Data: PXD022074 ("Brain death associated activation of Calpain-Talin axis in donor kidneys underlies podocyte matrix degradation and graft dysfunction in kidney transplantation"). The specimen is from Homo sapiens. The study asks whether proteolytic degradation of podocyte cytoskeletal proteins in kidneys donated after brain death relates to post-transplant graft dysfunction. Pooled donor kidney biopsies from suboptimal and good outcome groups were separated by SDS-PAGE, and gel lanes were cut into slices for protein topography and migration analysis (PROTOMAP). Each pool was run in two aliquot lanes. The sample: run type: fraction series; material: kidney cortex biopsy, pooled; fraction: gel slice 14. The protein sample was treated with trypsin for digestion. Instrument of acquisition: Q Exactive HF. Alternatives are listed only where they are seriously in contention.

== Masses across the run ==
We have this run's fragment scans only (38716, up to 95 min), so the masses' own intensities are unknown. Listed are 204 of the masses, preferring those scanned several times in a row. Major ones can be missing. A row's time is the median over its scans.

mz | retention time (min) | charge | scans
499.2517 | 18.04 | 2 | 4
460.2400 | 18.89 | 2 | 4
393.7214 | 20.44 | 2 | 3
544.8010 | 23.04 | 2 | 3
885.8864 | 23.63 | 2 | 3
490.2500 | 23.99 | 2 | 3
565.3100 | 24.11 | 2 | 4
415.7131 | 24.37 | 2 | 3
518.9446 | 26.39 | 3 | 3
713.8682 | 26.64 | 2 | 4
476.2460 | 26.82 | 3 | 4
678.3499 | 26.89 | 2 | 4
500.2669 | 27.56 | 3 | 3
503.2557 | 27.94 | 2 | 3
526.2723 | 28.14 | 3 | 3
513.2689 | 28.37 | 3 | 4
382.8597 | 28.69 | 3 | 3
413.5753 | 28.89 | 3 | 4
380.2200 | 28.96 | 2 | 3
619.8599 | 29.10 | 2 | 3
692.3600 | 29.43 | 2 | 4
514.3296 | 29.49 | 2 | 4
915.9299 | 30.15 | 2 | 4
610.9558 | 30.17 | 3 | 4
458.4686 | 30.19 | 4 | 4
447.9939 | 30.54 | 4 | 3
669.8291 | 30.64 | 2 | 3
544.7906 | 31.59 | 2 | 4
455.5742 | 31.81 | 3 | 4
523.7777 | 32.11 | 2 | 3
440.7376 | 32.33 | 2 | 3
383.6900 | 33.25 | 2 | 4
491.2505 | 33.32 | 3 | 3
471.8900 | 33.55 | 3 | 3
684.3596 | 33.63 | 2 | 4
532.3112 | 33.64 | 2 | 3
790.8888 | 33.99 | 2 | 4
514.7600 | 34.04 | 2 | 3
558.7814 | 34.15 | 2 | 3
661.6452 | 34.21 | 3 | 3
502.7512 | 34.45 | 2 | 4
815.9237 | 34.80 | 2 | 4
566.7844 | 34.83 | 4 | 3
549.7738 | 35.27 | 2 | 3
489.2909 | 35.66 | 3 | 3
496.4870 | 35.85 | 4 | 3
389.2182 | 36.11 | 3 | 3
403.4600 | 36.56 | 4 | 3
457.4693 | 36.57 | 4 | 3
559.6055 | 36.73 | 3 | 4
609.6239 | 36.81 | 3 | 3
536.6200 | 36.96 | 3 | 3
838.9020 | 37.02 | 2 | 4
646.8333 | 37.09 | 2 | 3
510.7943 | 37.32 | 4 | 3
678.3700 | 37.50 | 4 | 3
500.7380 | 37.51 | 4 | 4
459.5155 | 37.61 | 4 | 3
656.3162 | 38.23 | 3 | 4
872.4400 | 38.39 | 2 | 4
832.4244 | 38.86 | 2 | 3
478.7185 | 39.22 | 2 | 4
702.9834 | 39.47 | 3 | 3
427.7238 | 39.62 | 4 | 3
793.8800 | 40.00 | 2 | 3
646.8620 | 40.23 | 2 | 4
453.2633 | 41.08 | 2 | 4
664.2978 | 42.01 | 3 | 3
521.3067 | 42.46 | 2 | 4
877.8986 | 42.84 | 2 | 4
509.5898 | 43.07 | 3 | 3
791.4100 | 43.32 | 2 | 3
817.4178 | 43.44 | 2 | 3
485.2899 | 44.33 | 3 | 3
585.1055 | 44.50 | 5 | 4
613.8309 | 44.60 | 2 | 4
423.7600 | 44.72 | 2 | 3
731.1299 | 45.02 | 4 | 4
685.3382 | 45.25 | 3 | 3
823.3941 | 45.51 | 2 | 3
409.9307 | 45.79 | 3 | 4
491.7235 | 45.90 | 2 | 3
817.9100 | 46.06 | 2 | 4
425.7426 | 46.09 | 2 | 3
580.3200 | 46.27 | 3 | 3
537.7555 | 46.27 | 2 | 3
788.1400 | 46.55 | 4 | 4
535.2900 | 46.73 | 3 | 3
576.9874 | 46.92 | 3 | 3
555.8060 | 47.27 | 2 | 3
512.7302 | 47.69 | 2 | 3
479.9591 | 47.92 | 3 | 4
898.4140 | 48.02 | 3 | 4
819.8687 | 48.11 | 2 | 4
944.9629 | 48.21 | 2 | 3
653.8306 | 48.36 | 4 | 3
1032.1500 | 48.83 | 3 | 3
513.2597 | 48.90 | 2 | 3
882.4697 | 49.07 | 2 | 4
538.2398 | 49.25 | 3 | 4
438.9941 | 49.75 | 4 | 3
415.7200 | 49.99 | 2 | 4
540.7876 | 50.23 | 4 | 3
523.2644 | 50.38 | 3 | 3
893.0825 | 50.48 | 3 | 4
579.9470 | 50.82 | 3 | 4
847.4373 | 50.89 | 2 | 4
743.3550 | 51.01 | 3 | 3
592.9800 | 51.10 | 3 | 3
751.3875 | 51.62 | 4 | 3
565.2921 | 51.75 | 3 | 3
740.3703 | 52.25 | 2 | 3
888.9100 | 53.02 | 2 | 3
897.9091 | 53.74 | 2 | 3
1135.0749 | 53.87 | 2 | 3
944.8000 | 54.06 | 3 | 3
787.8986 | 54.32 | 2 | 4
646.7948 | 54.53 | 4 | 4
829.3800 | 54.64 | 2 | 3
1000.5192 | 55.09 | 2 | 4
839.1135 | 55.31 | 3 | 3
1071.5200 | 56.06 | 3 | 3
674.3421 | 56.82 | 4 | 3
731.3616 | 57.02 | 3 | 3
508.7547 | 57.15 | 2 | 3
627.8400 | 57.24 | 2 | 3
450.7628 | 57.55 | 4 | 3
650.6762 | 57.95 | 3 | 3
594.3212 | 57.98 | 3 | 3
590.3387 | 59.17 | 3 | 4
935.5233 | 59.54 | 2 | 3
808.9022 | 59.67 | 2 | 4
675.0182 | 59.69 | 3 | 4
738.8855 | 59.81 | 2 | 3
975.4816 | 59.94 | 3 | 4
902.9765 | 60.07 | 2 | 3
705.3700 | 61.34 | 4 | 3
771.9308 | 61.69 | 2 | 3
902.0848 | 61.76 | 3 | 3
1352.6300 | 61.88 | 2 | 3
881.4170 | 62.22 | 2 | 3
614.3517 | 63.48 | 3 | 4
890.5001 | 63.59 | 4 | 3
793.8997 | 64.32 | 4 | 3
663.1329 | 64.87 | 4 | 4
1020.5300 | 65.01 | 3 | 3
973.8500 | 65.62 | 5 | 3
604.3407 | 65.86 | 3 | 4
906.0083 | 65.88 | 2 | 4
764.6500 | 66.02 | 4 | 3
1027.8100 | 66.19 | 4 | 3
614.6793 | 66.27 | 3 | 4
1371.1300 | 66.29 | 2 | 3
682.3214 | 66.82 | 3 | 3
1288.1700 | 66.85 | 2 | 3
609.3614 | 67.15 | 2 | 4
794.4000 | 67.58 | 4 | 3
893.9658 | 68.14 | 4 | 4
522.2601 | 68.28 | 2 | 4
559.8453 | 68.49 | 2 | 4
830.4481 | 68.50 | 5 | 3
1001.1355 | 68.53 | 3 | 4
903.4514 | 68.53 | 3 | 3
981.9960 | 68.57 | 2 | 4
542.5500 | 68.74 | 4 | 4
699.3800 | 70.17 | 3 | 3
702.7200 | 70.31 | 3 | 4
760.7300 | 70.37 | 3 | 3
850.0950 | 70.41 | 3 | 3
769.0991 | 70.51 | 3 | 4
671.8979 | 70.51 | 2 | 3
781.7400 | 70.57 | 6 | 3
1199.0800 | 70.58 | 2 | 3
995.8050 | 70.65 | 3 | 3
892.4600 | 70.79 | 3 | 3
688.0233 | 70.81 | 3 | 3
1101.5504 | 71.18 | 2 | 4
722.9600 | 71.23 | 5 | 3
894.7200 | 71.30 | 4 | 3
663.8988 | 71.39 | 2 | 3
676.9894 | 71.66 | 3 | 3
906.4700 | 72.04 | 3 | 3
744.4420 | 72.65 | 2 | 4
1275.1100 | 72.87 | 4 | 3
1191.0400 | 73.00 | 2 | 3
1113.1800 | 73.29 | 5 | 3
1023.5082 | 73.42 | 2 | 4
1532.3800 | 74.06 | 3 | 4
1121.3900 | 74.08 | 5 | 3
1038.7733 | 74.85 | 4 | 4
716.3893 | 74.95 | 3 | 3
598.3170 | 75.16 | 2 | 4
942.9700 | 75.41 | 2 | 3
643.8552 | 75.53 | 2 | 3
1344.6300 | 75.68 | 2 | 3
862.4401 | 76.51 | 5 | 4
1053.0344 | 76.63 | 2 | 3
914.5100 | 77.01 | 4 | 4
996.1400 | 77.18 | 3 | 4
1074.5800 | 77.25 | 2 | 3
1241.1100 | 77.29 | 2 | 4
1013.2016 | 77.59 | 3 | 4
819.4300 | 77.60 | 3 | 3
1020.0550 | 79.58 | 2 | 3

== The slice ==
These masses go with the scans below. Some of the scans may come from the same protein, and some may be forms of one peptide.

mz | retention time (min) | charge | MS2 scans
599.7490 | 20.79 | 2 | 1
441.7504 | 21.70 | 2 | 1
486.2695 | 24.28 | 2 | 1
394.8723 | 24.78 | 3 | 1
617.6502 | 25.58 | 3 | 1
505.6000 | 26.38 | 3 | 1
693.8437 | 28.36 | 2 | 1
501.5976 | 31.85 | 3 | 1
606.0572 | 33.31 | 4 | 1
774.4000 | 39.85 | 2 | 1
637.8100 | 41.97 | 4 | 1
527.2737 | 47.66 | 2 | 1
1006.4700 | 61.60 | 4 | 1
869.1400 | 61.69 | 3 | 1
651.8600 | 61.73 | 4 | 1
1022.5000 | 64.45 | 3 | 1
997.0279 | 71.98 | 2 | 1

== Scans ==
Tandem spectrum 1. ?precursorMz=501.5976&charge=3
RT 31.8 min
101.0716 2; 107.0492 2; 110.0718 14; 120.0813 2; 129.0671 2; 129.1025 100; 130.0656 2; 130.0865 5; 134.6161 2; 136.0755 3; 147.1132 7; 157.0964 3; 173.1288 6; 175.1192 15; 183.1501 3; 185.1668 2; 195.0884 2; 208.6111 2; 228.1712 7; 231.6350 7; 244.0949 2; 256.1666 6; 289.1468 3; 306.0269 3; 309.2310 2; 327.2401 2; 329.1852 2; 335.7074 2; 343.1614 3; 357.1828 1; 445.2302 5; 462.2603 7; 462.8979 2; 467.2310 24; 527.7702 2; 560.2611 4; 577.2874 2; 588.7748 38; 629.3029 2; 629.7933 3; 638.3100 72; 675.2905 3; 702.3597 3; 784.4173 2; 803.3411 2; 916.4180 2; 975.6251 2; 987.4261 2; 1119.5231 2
Interpretation: VKVGADLQDDMRR - confident, 99%
From: Mitochondrial enolase superfamily member 1 (ENOSF1, Q7L5Y1)
Matched peaks:
mz,ion
175.1192,y1
462.2603,y3
231.6350,y3²⁺
577.2874,y4
289.1468,y4²⁺
467.2310,y7²⁺
1119.5231,y9
560.2611,y9²⁺
588.7748,y10²⁺
638.3100,y11²⁺
702.3597,y12²⁺
228.1712,b2
327.2401,b3
445.2302,y3-NH3
675.2905,y5-NH3
803.3411,y6-NH3
629.3029,y11-H2O²⁺
629.7933,y11-NH3²⁺
309.2310,b3-H2O
129.0671,int. GA
129.1025,int. VG-CO
157.0964,int. VG
244.0949,int. QD
343.1614,int. VGAD
101.0716,immonium Q

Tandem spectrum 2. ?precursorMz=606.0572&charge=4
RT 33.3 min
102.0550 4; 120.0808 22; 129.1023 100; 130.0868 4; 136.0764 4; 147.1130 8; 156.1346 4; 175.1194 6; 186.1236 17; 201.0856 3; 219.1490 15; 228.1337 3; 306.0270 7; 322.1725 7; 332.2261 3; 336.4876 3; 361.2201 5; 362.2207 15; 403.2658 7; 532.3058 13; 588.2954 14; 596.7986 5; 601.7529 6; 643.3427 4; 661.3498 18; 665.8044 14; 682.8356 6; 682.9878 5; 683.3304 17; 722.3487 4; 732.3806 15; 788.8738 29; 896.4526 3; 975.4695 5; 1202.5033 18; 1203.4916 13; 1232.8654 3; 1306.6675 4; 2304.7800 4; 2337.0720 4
Interpretation: FVKPGAENSRDYPDLAEEAGKK - probable, 90%
From: Sterol carrier protein 2 (SCP2, P22307)
Matched peaks:
mz,ion
147.1130,y1
332.2261,y3
403.2658,y4
532.3058,y5
661.3498,y6
732.3806,y7
975.4695,y18²⁺
682.9878,y19³⁺
682.8356,b12²⁺
788.8738,b14²⁺
129.1023,y1-H2O
130.0868,y1-NH3
643.3427,y6-H2O
322.1725,y6-H2O²⁺
228.1337,b4-NH3²⁺
722.3487,b13-H2O²⁺
219.1490,a2
102.0550,immonium E
120.0808,immonium F
136.0764,immonium Y

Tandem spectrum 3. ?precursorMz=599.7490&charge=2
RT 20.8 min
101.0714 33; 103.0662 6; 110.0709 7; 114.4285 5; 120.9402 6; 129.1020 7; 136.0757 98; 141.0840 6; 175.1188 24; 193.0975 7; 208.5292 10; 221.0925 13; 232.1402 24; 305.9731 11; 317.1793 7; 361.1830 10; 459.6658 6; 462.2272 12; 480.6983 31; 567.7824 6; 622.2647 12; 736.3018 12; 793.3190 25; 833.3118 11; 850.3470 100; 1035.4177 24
Interpretation: YGQGGNC(+57.02)TEGR - confident, 99%
From: Secernin-3 (SCRN3, Q0VDG4)
Matched peaks:
mz,ion
175.1188,y1
232.1402,y2
361.1830,y3
462.2272,y4
622.2647,y5
736.3018,y6
793.3190,y7
850.3470,y8
1035.4177,y10
221.0925,b2
833.3118,y8-NH3
480.6983,y9-H2O²⁺
193.0975,a2
101.0714,immonium Q
136.0757,immonium Y

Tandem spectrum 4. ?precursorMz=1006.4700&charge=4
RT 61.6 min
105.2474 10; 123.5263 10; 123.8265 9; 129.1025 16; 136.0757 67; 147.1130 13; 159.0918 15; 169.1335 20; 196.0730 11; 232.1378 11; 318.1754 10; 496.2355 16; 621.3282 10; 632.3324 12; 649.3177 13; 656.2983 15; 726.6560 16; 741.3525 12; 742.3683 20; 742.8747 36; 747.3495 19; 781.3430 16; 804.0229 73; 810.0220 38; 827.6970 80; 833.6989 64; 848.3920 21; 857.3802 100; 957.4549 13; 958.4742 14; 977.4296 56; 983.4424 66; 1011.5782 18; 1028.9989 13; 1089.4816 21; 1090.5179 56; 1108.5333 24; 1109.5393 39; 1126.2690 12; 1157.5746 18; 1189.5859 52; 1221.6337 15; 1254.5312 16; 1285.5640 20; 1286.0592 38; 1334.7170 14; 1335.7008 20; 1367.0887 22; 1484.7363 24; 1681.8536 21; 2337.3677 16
Interpretation: DVRFPTSLGGHGADAMHTDPDYSAAYVVIETDAEDGIK selected as M+2 - probable, 90%
From: Mitochondrial enolase superfamily member 1 (ENOSF1, Q7L5Y1)
Matched peaks:
mz,ion
147.1130,y1
747.3495,y7
848.3920,y8
977.4296,y9
1090.5179,y10
1189.5859,y11
741.3525,b15²⁺
983.4424,b19²⁺
1089.4816,b21²⁺
726.6560,b21³⁺
810.0220,b23³⁺
833.6989,b24³⁺
1285.5640,b25²⁺
857.3802,b25³⁺
1367.0887,b26²⁺
129.1025,y1-H2O
136.0757,immonium Y
1286.0592,b25²⁺ M+1

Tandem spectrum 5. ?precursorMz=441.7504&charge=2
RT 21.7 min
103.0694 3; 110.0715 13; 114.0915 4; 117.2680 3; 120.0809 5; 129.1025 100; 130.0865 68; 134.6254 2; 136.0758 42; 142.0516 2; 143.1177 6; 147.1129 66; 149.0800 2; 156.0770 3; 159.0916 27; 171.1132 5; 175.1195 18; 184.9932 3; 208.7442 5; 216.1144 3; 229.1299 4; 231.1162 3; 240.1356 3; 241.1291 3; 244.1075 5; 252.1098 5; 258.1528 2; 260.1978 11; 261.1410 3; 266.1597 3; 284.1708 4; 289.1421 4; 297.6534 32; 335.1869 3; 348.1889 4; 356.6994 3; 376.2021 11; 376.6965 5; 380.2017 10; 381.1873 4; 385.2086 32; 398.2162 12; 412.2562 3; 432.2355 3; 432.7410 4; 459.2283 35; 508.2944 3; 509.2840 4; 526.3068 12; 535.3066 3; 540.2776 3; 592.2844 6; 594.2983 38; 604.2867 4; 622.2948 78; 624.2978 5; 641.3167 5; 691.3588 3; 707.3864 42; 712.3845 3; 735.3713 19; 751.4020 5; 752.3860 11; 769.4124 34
Interpretation: IGWKNHK - confident, 99%
From: Sterol carrier protein 2 (SCP2, P22307)
Matched peaks:
mz,ion
147.1129,y1
284.1708,y2
398.2162,y3
526.3068,y4
712.3845,y5
356.6994,y5²⁺
769.4124,y6
385.2086,y6²⁺
171.1132,b2
129.1025,y1-H2O
130.0865,y1-NH3
266.1597,y2-H2O
380.2017,y3-H2O
381.1873,y3-NH3
509.2840,y4-NH3
348.1889,y5-NH3²⁺
752.3860,y6-NH3
376.6965,y6-NH3²⁺
143.1177,a2
432.7410,prec-H2O²⁺
110.0715,immonium H
159.0916,immonium W

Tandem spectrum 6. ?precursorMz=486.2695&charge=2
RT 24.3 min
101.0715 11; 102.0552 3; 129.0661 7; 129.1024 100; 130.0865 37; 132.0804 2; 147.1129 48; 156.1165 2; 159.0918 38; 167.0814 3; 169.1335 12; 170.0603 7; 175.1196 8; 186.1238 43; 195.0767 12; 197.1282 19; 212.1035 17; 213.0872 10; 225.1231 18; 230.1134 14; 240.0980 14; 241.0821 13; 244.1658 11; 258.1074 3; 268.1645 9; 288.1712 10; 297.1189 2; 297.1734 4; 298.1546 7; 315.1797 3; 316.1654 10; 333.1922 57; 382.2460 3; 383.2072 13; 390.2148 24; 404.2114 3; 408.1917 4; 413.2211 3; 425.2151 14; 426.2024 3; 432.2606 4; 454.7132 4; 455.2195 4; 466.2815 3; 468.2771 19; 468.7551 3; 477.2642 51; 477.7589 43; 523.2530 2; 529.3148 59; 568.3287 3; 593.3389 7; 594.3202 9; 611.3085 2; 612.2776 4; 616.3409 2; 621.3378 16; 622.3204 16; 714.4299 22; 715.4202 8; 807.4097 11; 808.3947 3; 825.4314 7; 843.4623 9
Interpretation: QEGKPVWK - confident, 99%
From: Mitochondrial enolase superfamily member 1 (ENOSF1, Q7L5Y1)
Matched peaks:
mz,ion
147.1129,y1
333.1922,y2
432.2606,y3
529.3148,y4
714.4299,y6
843.4623,y7
258.1074,b2
825.4314,b7
413.2211,b7²⁺
129.1024,y1-H2O
130.0865,y1-NH3
315.1797,y2-H2O
316.1654,y2-NH3
240.0980,b2-H2O
241.0821,b2-NH3
297.1189,b3-H2O
425.2151,b4-H2O
426.2024,b4-NH3
523.2530,b5-NH3
621.3378,b6-H2O
622.3204,b6-NH3
807.4097,b7-H2O
808.3947,b7-NH3
404.2114,b7-H2O²⁺
101.0715,a1
230.1134,a2
477.2642,prec-H2O²⁺
477.7589,prec-NH3²⁺
169.1335,int. PV-CO
186.1238,int. GK
197.1282,int. PV
382.2460,int. GKPV
383.2072,int. PVW
102.0552,immonium E
159.0918,immonium W

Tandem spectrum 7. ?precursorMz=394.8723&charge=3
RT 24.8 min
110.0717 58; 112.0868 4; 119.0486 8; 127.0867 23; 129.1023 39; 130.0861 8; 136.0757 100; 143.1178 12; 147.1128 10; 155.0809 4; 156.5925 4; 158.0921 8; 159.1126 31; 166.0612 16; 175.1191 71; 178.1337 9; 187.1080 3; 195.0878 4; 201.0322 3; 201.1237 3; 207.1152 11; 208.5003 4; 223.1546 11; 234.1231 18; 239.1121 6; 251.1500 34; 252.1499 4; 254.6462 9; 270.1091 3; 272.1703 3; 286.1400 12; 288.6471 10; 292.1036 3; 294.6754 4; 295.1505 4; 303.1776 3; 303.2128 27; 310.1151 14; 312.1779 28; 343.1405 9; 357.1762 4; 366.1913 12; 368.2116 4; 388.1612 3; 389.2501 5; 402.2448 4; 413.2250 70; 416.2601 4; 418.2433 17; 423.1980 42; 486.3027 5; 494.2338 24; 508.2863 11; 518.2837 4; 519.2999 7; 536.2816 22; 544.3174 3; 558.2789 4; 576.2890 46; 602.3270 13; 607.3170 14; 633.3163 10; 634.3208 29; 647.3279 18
Interpretation: LHGDLAYTHR - confident, 99%
From: Sorting nexin-15 (SNX15, Q9NRS6)
Matched peaks:
mz,ion
175.1191,y1
312.1779,y2
156.5925,y2²⁺
413.2250,y3
207.1152,y3²⁺
576.2890,y4
288.6471,y4²⁺
647.3279,y5
357.1762,y9³⁺
251.1500,b2
423.1980,b4
536.2816,b5
607.3170,b6
158.0921,y1-NH3
295.1505,y2-NH3
558.2789,y4-H2O
223.1546,a2
508.2863,a5
195.0878,int. HG
239.1121,int. TH
286.1400,int. GDL
310.1151,int. HGD
110.0717,immonium H
112.0868,immonium R-NH3
136.0757,immonium Y

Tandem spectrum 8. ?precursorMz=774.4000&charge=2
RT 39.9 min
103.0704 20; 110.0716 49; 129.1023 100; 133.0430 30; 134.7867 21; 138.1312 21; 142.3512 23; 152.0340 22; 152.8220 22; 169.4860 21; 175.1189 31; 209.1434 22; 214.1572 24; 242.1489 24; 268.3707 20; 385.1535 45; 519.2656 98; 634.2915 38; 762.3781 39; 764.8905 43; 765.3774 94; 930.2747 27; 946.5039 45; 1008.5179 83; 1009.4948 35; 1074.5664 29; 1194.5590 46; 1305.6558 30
Interpretation: QLC(+57.02)AQALKDGWTR selected as M+1 - confident, 99%
From: Mitochondrial enolase superfamily member 1 (ENOSF1, Q7L5Y1)
Matched peaks:
mz,ion
175.1189,y1
519.2656,y4
634.2915,y5
762.3781,y6
946.5039,y8
1074.5664,y9
242.1489,b2
385.1535,b3-NH3
214.1572,a2
764.8905,prec-H2O²⁺
765.3774,prec-NH3²⁺
133.0430,immonium C(cam)

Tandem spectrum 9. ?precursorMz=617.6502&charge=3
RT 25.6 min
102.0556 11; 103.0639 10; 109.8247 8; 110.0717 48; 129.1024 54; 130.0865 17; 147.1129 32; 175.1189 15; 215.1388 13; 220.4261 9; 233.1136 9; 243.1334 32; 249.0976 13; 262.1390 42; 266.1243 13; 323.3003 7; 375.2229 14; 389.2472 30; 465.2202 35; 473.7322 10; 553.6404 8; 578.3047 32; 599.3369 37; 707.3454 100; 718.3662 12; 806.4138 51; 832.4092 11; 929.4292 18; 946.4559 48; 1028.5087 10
Interpretation: HQQALEVVNNNEEKAK - confident, 99%
From: Secernin-3 (SCRN3, Q0VDG4)
Matched peaks:
mz,ion
147.1129,y1
718.3662,y6
832.4092,y7
946.4559,y8
473.7322,y8²⁺
266.1243,b2
465.2202,b4
233.1136,b4²⁺
578.3047,b5
707.3454,b6
806.4138,b7
129.1024,y1-H2O
130.0865,y1-NH3
929.4292,y8-NH3
249.0976,b2-NH3
215.1388,int. LE-CO
243.1334,int. LE
102.0556,immonium E
110.0717,immonium H

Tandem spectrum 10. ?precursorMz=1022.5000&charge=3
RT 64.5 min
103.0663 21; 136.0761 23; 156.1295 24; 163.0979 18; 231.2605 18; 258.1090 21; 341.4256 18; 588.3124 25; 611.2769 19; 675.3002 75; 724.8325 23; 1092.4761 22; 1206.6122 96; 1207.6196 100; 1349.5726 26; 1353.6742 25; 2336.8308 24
Interpretation: NSDRLYDEVQEVVYFPAVVHDNLGER selected as M+2 - possible, 60%
From: Secernin-3 (SCRN3, Q0VDG4), if the peptide is right
Matched peaks:
mz,ion
588.3124,y5
1206.6122,y11
1353.6742,y12
1092.4761,b9
1349.5726,b11
675.3002,b11²⁺
724.8325,b12²⁺
136.0761,immonium Y
1207.6196,y11 M+1

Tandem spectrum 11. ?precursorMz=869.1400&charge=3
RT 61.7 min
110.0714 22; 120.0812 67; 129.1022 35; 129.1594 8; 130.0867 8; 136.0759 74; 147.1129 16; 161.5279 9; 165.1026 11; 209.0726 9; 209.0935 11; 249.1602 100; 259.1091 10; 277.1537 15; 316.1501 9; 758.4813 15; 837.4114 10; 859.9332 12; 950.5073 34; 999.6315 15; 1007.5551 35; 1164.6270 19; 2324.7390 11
Interpretation: YITDVLTEEDALEILQKGQIGKK selected as M+1 - possible, 60%
From: Mitochondrial enolase superfamily member 1 (ENOSF1, Q7L5Y1), if the peptide is right
Matched peaks:
mz,ion
147.1129,y1
758.4813,y7
999.6315,y9
950.5073,y17²⁺
1164.6270,y21²⁺
277.1537,b2
129.1022,y1-H2O
130.0867,y1-NH3
249.1602,a2
316.1501,int. TDV
136.0759,immonium Y

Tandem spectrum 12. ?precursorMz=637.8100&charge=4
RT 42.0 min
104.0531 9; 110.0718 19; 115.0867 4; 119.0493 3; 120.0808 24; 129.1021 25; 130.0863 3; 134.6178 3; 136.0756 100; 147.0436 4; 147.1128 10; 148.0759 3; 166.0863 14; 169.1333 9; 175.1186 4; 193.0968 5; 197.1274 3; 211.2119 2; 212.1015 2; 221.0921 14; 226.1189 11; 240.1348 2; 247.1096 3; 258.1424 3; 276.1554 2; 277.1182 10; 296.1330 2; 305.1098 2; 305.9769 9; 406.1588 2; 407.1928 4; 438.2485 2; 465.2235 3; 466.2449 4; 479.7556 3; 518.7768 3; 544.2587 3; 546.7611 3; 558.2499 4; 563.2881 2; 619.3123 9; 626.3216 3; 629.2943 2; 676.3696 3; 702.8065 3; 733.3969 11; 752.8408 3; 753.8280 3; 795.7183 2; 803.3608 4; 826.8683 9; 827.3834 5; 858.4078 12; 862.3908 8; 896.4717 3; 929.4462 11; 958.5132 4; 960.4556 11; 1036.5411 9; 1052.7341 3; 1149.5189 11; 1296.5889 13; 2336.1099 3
Interpretation: YGLSAHPVAPQMFGYAGKEHMEK - confident, 99%
From: Sterol carrier protein 2 (SCP2, P22307)
Matched peaks:
mz,ion
147.1128,y1
276.1554,y2
407.1928,y3
544.2587,y4
858.4078,y7
929.4462,y8
465.2235,y8²⁺
546.7611,y9²⁺
1149.5189,y10
1296.5889,y11
826.8683,y14²⁺
862.3908,y15²⁺
960.4556,y17²⁺
795.7183,y22³⁺
221.0921,b2
629.2943,b6
896.4717,b9
129.1021,y1-H2O
130.0863,y1-NH3
258.1424,y2-H2O
193.0968,a2
169.1333,int. PV-CO
197.1274,int. PV
226.1189,int. PQ
296.1330,int. SAH
104.0531,immonium M
110.0718,immonium H
120.0808,immonium F
136.0756,immonium Y

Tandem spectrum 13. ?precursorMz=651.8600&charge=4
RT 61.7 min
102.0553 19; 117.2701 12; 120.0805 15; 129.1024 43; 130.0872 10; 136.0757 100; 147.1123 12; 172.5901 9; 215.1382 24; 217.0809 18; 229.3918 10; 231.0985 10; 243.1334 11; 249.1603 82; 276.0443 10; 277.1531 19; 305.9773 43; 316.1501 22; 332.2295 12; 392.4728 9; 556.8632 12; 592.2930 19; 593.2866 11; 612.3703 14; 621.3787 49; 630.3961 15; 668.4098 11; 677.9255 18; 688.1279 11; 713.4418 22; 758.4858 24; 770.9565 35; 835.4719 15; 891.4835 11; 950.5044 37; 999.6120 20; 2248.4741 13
Interpretation: YITDVLTEEDALEILQKGQIGKK - confident, 99%
From: Mitochondrial enolase superfamily member 1 (ENOSF1, Q7L5Y1)
Matched peaks:
mz,ion
147.1123,y1
332.2295,y3
630.3961,y6
758.4858,y7
999.6120,y9
556.8632,y10²⁺
621.3787,y11²⁺
677.9255,y12²⁺
713.4418,y13²⁺
770.9565,y14²⁺
835.4719,y15²⁺
950.5044,y17²⁺
277.1531,b2
592.2930,b5
129.1024,y1-H2O
130.0872,y1-NH3
612.3703,y11-H2O²⁺
891.4835,y16-NH3²⁺
249.1603,a2
215.1382,int. IT
217.0809,int. TD
231.0985,int. TE
243.1334,int. LE
316.1501,int. TDV
102.0553,immonium E
136.0757,immonium Y

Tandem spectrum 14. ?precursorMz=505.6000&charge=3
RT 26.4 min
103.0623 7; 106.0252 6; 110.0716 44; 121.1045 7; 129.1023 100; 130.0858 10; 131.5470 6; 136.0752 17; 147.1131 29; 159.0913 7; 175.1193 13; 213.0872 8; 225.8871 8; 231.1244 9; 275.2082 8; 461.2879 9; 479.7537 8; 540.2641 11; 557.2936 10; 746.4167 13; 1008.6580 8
Interpretation: KHQYPDGEVWKK - probable, 90%
From: Mitochondrial enolase superfamily member 1 (ENOSF1, Q7L5Y1)
Matched peaks:
mz,ion
147.1131,y1
275.2082,y2
461.2879,y3
746.4167,y6
479.7537,y8²⁺
129.1023,y1-H2O
130.0858,y1-NH3
213.0872,int. PD
110.0716,immonium H
136.0752,immonium Y
159.0913,immonium W

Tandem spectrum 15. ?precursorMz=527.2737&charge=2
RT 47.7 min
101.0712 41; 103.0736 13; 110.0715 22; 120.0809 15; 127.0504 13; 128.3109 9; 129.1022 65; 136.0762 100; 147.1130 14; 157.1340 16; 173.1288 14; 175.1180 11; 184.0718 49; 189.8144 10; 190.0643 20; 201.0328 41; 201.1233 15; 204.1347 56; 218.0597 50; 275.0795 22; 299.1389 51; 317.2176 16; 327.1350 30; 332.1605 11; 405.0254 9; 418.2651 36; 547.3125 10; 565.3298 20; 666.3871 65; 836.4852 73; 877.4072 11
Interpretation: GC(+57.02)GITFTLGK - confident, 99%
From: Mitochondrial enolase superfamily member 1 (ENOSF1, Q7L5Y1)
Matched peaks:
mz,ion
147.1130,y1
204.1347,y2
317.2176,y3
418.2651,y4
565.3298,y5
666.3871,y6
836.4852,y8
218.0597,b2
275.0795,b3
129.1022,y1-H2O
190.0643,a2
120.0809,immonium F

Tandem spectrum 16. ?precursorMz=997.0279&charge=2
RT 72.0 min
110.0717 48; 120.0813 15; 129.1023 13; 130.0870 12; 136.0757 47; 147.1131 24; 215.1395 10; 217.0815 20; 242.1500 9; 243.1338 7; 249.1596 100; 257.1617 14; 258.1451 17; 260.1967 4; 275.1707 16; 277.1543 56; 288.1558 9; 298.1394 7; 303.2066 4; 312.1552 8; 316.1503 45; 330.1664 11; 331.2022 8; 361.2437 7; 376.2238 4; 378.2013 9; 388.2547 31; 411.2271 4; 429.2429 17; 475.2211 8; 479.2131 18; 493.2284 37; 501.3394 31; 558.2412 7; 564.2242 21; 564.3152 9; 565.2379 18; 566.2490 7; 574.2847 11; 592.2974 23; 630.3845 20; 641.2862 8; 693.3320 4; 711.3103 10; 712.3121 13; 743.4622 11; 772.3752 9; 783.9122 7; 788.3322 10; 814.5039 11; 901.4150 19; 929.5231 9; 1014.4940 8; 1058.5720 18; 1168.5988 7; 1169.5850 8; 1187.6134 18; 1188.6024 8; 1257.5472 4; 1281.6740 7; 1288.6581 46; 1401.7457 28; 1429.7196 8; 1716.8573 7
Compared with scan 13, the neutral mass is about 611.37 Da lighter. Recurring here: scan 13's b2, b5 and y1.
Interpretation: YITDVLTEEDALEILQK - probable, 90%
From: Mitochondrial enolase superfamily member 1 (ENOSF1, Q7L5Y1)
Matched peaks:
mz,ion
147.1131,y1
275.1707,y2
388.2547,y3
501.3394,y4
630.3845,y5
743.4622,y6
814.5039,y7
929.5231,y8
1058.5720,y9
1187.6134,y10
1288.6581,y11
1401.7457,y12
277.1543,b2
378.2013,b3
493.2284,b4
592.2974,b5
129.1023,y1-H2O
130.0870,y1-NH3
257.1617,y2-H2O
258.1451,y2-NH3
475.2211,b4-H2O
574.2847,b5-H2O
249.1596,a2
215.1395,int. IT
217.0815,int. TD
242.1500,int. LQ
243.1338,int. LE
298.1394,int. TDV-H2O
312.1552,int. ITD-H2O
316.1503,int. TDV
330.1664,int. ITD
136.0757,immonium Y

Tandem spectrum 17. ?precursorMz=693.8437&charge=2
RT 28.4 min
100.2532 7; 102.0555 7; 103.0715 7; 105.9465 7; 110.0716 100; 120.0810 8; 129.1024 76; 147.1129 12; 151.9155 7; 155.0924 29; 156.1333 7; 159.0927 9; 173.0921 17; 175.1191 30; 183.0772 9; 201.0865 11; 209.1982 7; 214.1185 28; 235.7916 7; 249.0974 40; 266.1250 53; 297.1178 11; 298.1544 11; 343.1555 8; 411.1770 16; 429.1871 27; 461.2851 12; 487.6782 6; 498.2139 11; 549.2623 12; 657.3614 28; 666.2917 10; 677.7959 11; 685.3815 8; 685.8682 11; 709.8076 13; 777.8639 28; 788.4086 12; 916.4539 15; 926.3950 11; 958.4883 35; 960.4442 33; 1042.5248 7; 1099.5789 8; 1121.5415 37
Interpretation: HQYPDGEVWKK - probable, 90%
From: Mitochondrial enolase superfamily member 1 (ENOSF1, Q7L5Y1)
Matched peaks:
mz,ion
147.1129,y1
461.2851,y3
958.4883,y8
1121.5415,y9
266.1250,b2
429.1871,b3
926.3950,b8
129.1024,y1-H2O
249.0974,b2-NH3
411.1770,b3-H2O
498.2139,int. PDGEV
102.0555,immonium E
110.0716,immonium H
159.0927,immonium W

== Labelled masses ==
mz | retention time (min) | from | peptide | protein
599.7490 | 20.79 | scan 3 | YGQGGNC(+57.02)TEGR | SCRN3
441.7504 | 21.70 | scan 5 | IGWKNHK | SCP2
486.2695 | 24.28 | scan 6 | QEGKPVWK | ENOSF1
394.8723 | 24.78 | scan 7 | LHGDLAYTHR | SNX15
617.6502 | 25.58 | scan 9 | HQQALEVVNNNEEKAK | SCRN3
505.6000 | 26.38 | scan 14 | KHQYPDGEVWKK | ENOSF1
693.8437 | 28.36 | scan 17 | HQYPDGEVWKK | ENOSF1
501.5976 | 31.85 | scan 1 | VKVGADLQDDMRR | ENOSF1
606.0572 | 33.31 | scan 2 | FVKPGAENSRDYPDLAEEAGKK | SCP2
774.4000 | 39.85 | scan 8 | QLC(+57.02)AQALKDGWTR selected as M+1 | ENOSF1
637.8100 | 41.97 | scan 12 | YGLSAHPVAPQMFGYAGKEHMEK | SCP2
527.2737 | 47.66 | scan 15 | GC(+57.02)GITFTLGK | ENOSF1
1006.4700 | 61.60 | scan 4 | DVRFPTSLGGHGADAMHTDPDYSAAYVVIETDAEDGIK selected as M+2 | ENOSF1
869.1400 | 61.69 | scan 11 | YITDVLTEEDALEILQKGQIGKK selected as M+1 (uncertain) | ENOSF1, if the peptide is right
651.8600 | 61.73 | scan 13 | YITDVLTEEDALEILQKGQIGKK | ENOSF1
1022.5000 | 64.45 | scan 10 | NSDRLYDEVQEVVYFPAVVHDNLGER selected as M+2 (uncertain) | SCRN3, if the peptide is right
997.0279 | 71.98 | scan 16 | YITDVLTEEDALEILQK | ENOSF1

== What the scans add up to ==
- Scans 1, 4, 6, 8, 13, 14, 15, 16 and 17: 9 peptides of Mitochondrial enolase superfamily member 1 (ENOSF1, Q7L5Y1). These scans cover residues 13-60, 129-136, 154-176, 206-218, 221-233 and 425-436 of its 443 residues. Scan 11 may belong here too.
- Scans 2, 5 and 12: 3 peptides of Sterol carrier protein 2 (SCP2, P22307). These scans cover residues 24-45, 151-173 and 184-190 of its 547 residues.
- Scans 3 and 9: 2 peptides of Secernin-3 (SCRN3, Q0VDG4). These scans cover residues 137-147 and 353-368 of its 424 residues. Scan 10 may belong here too.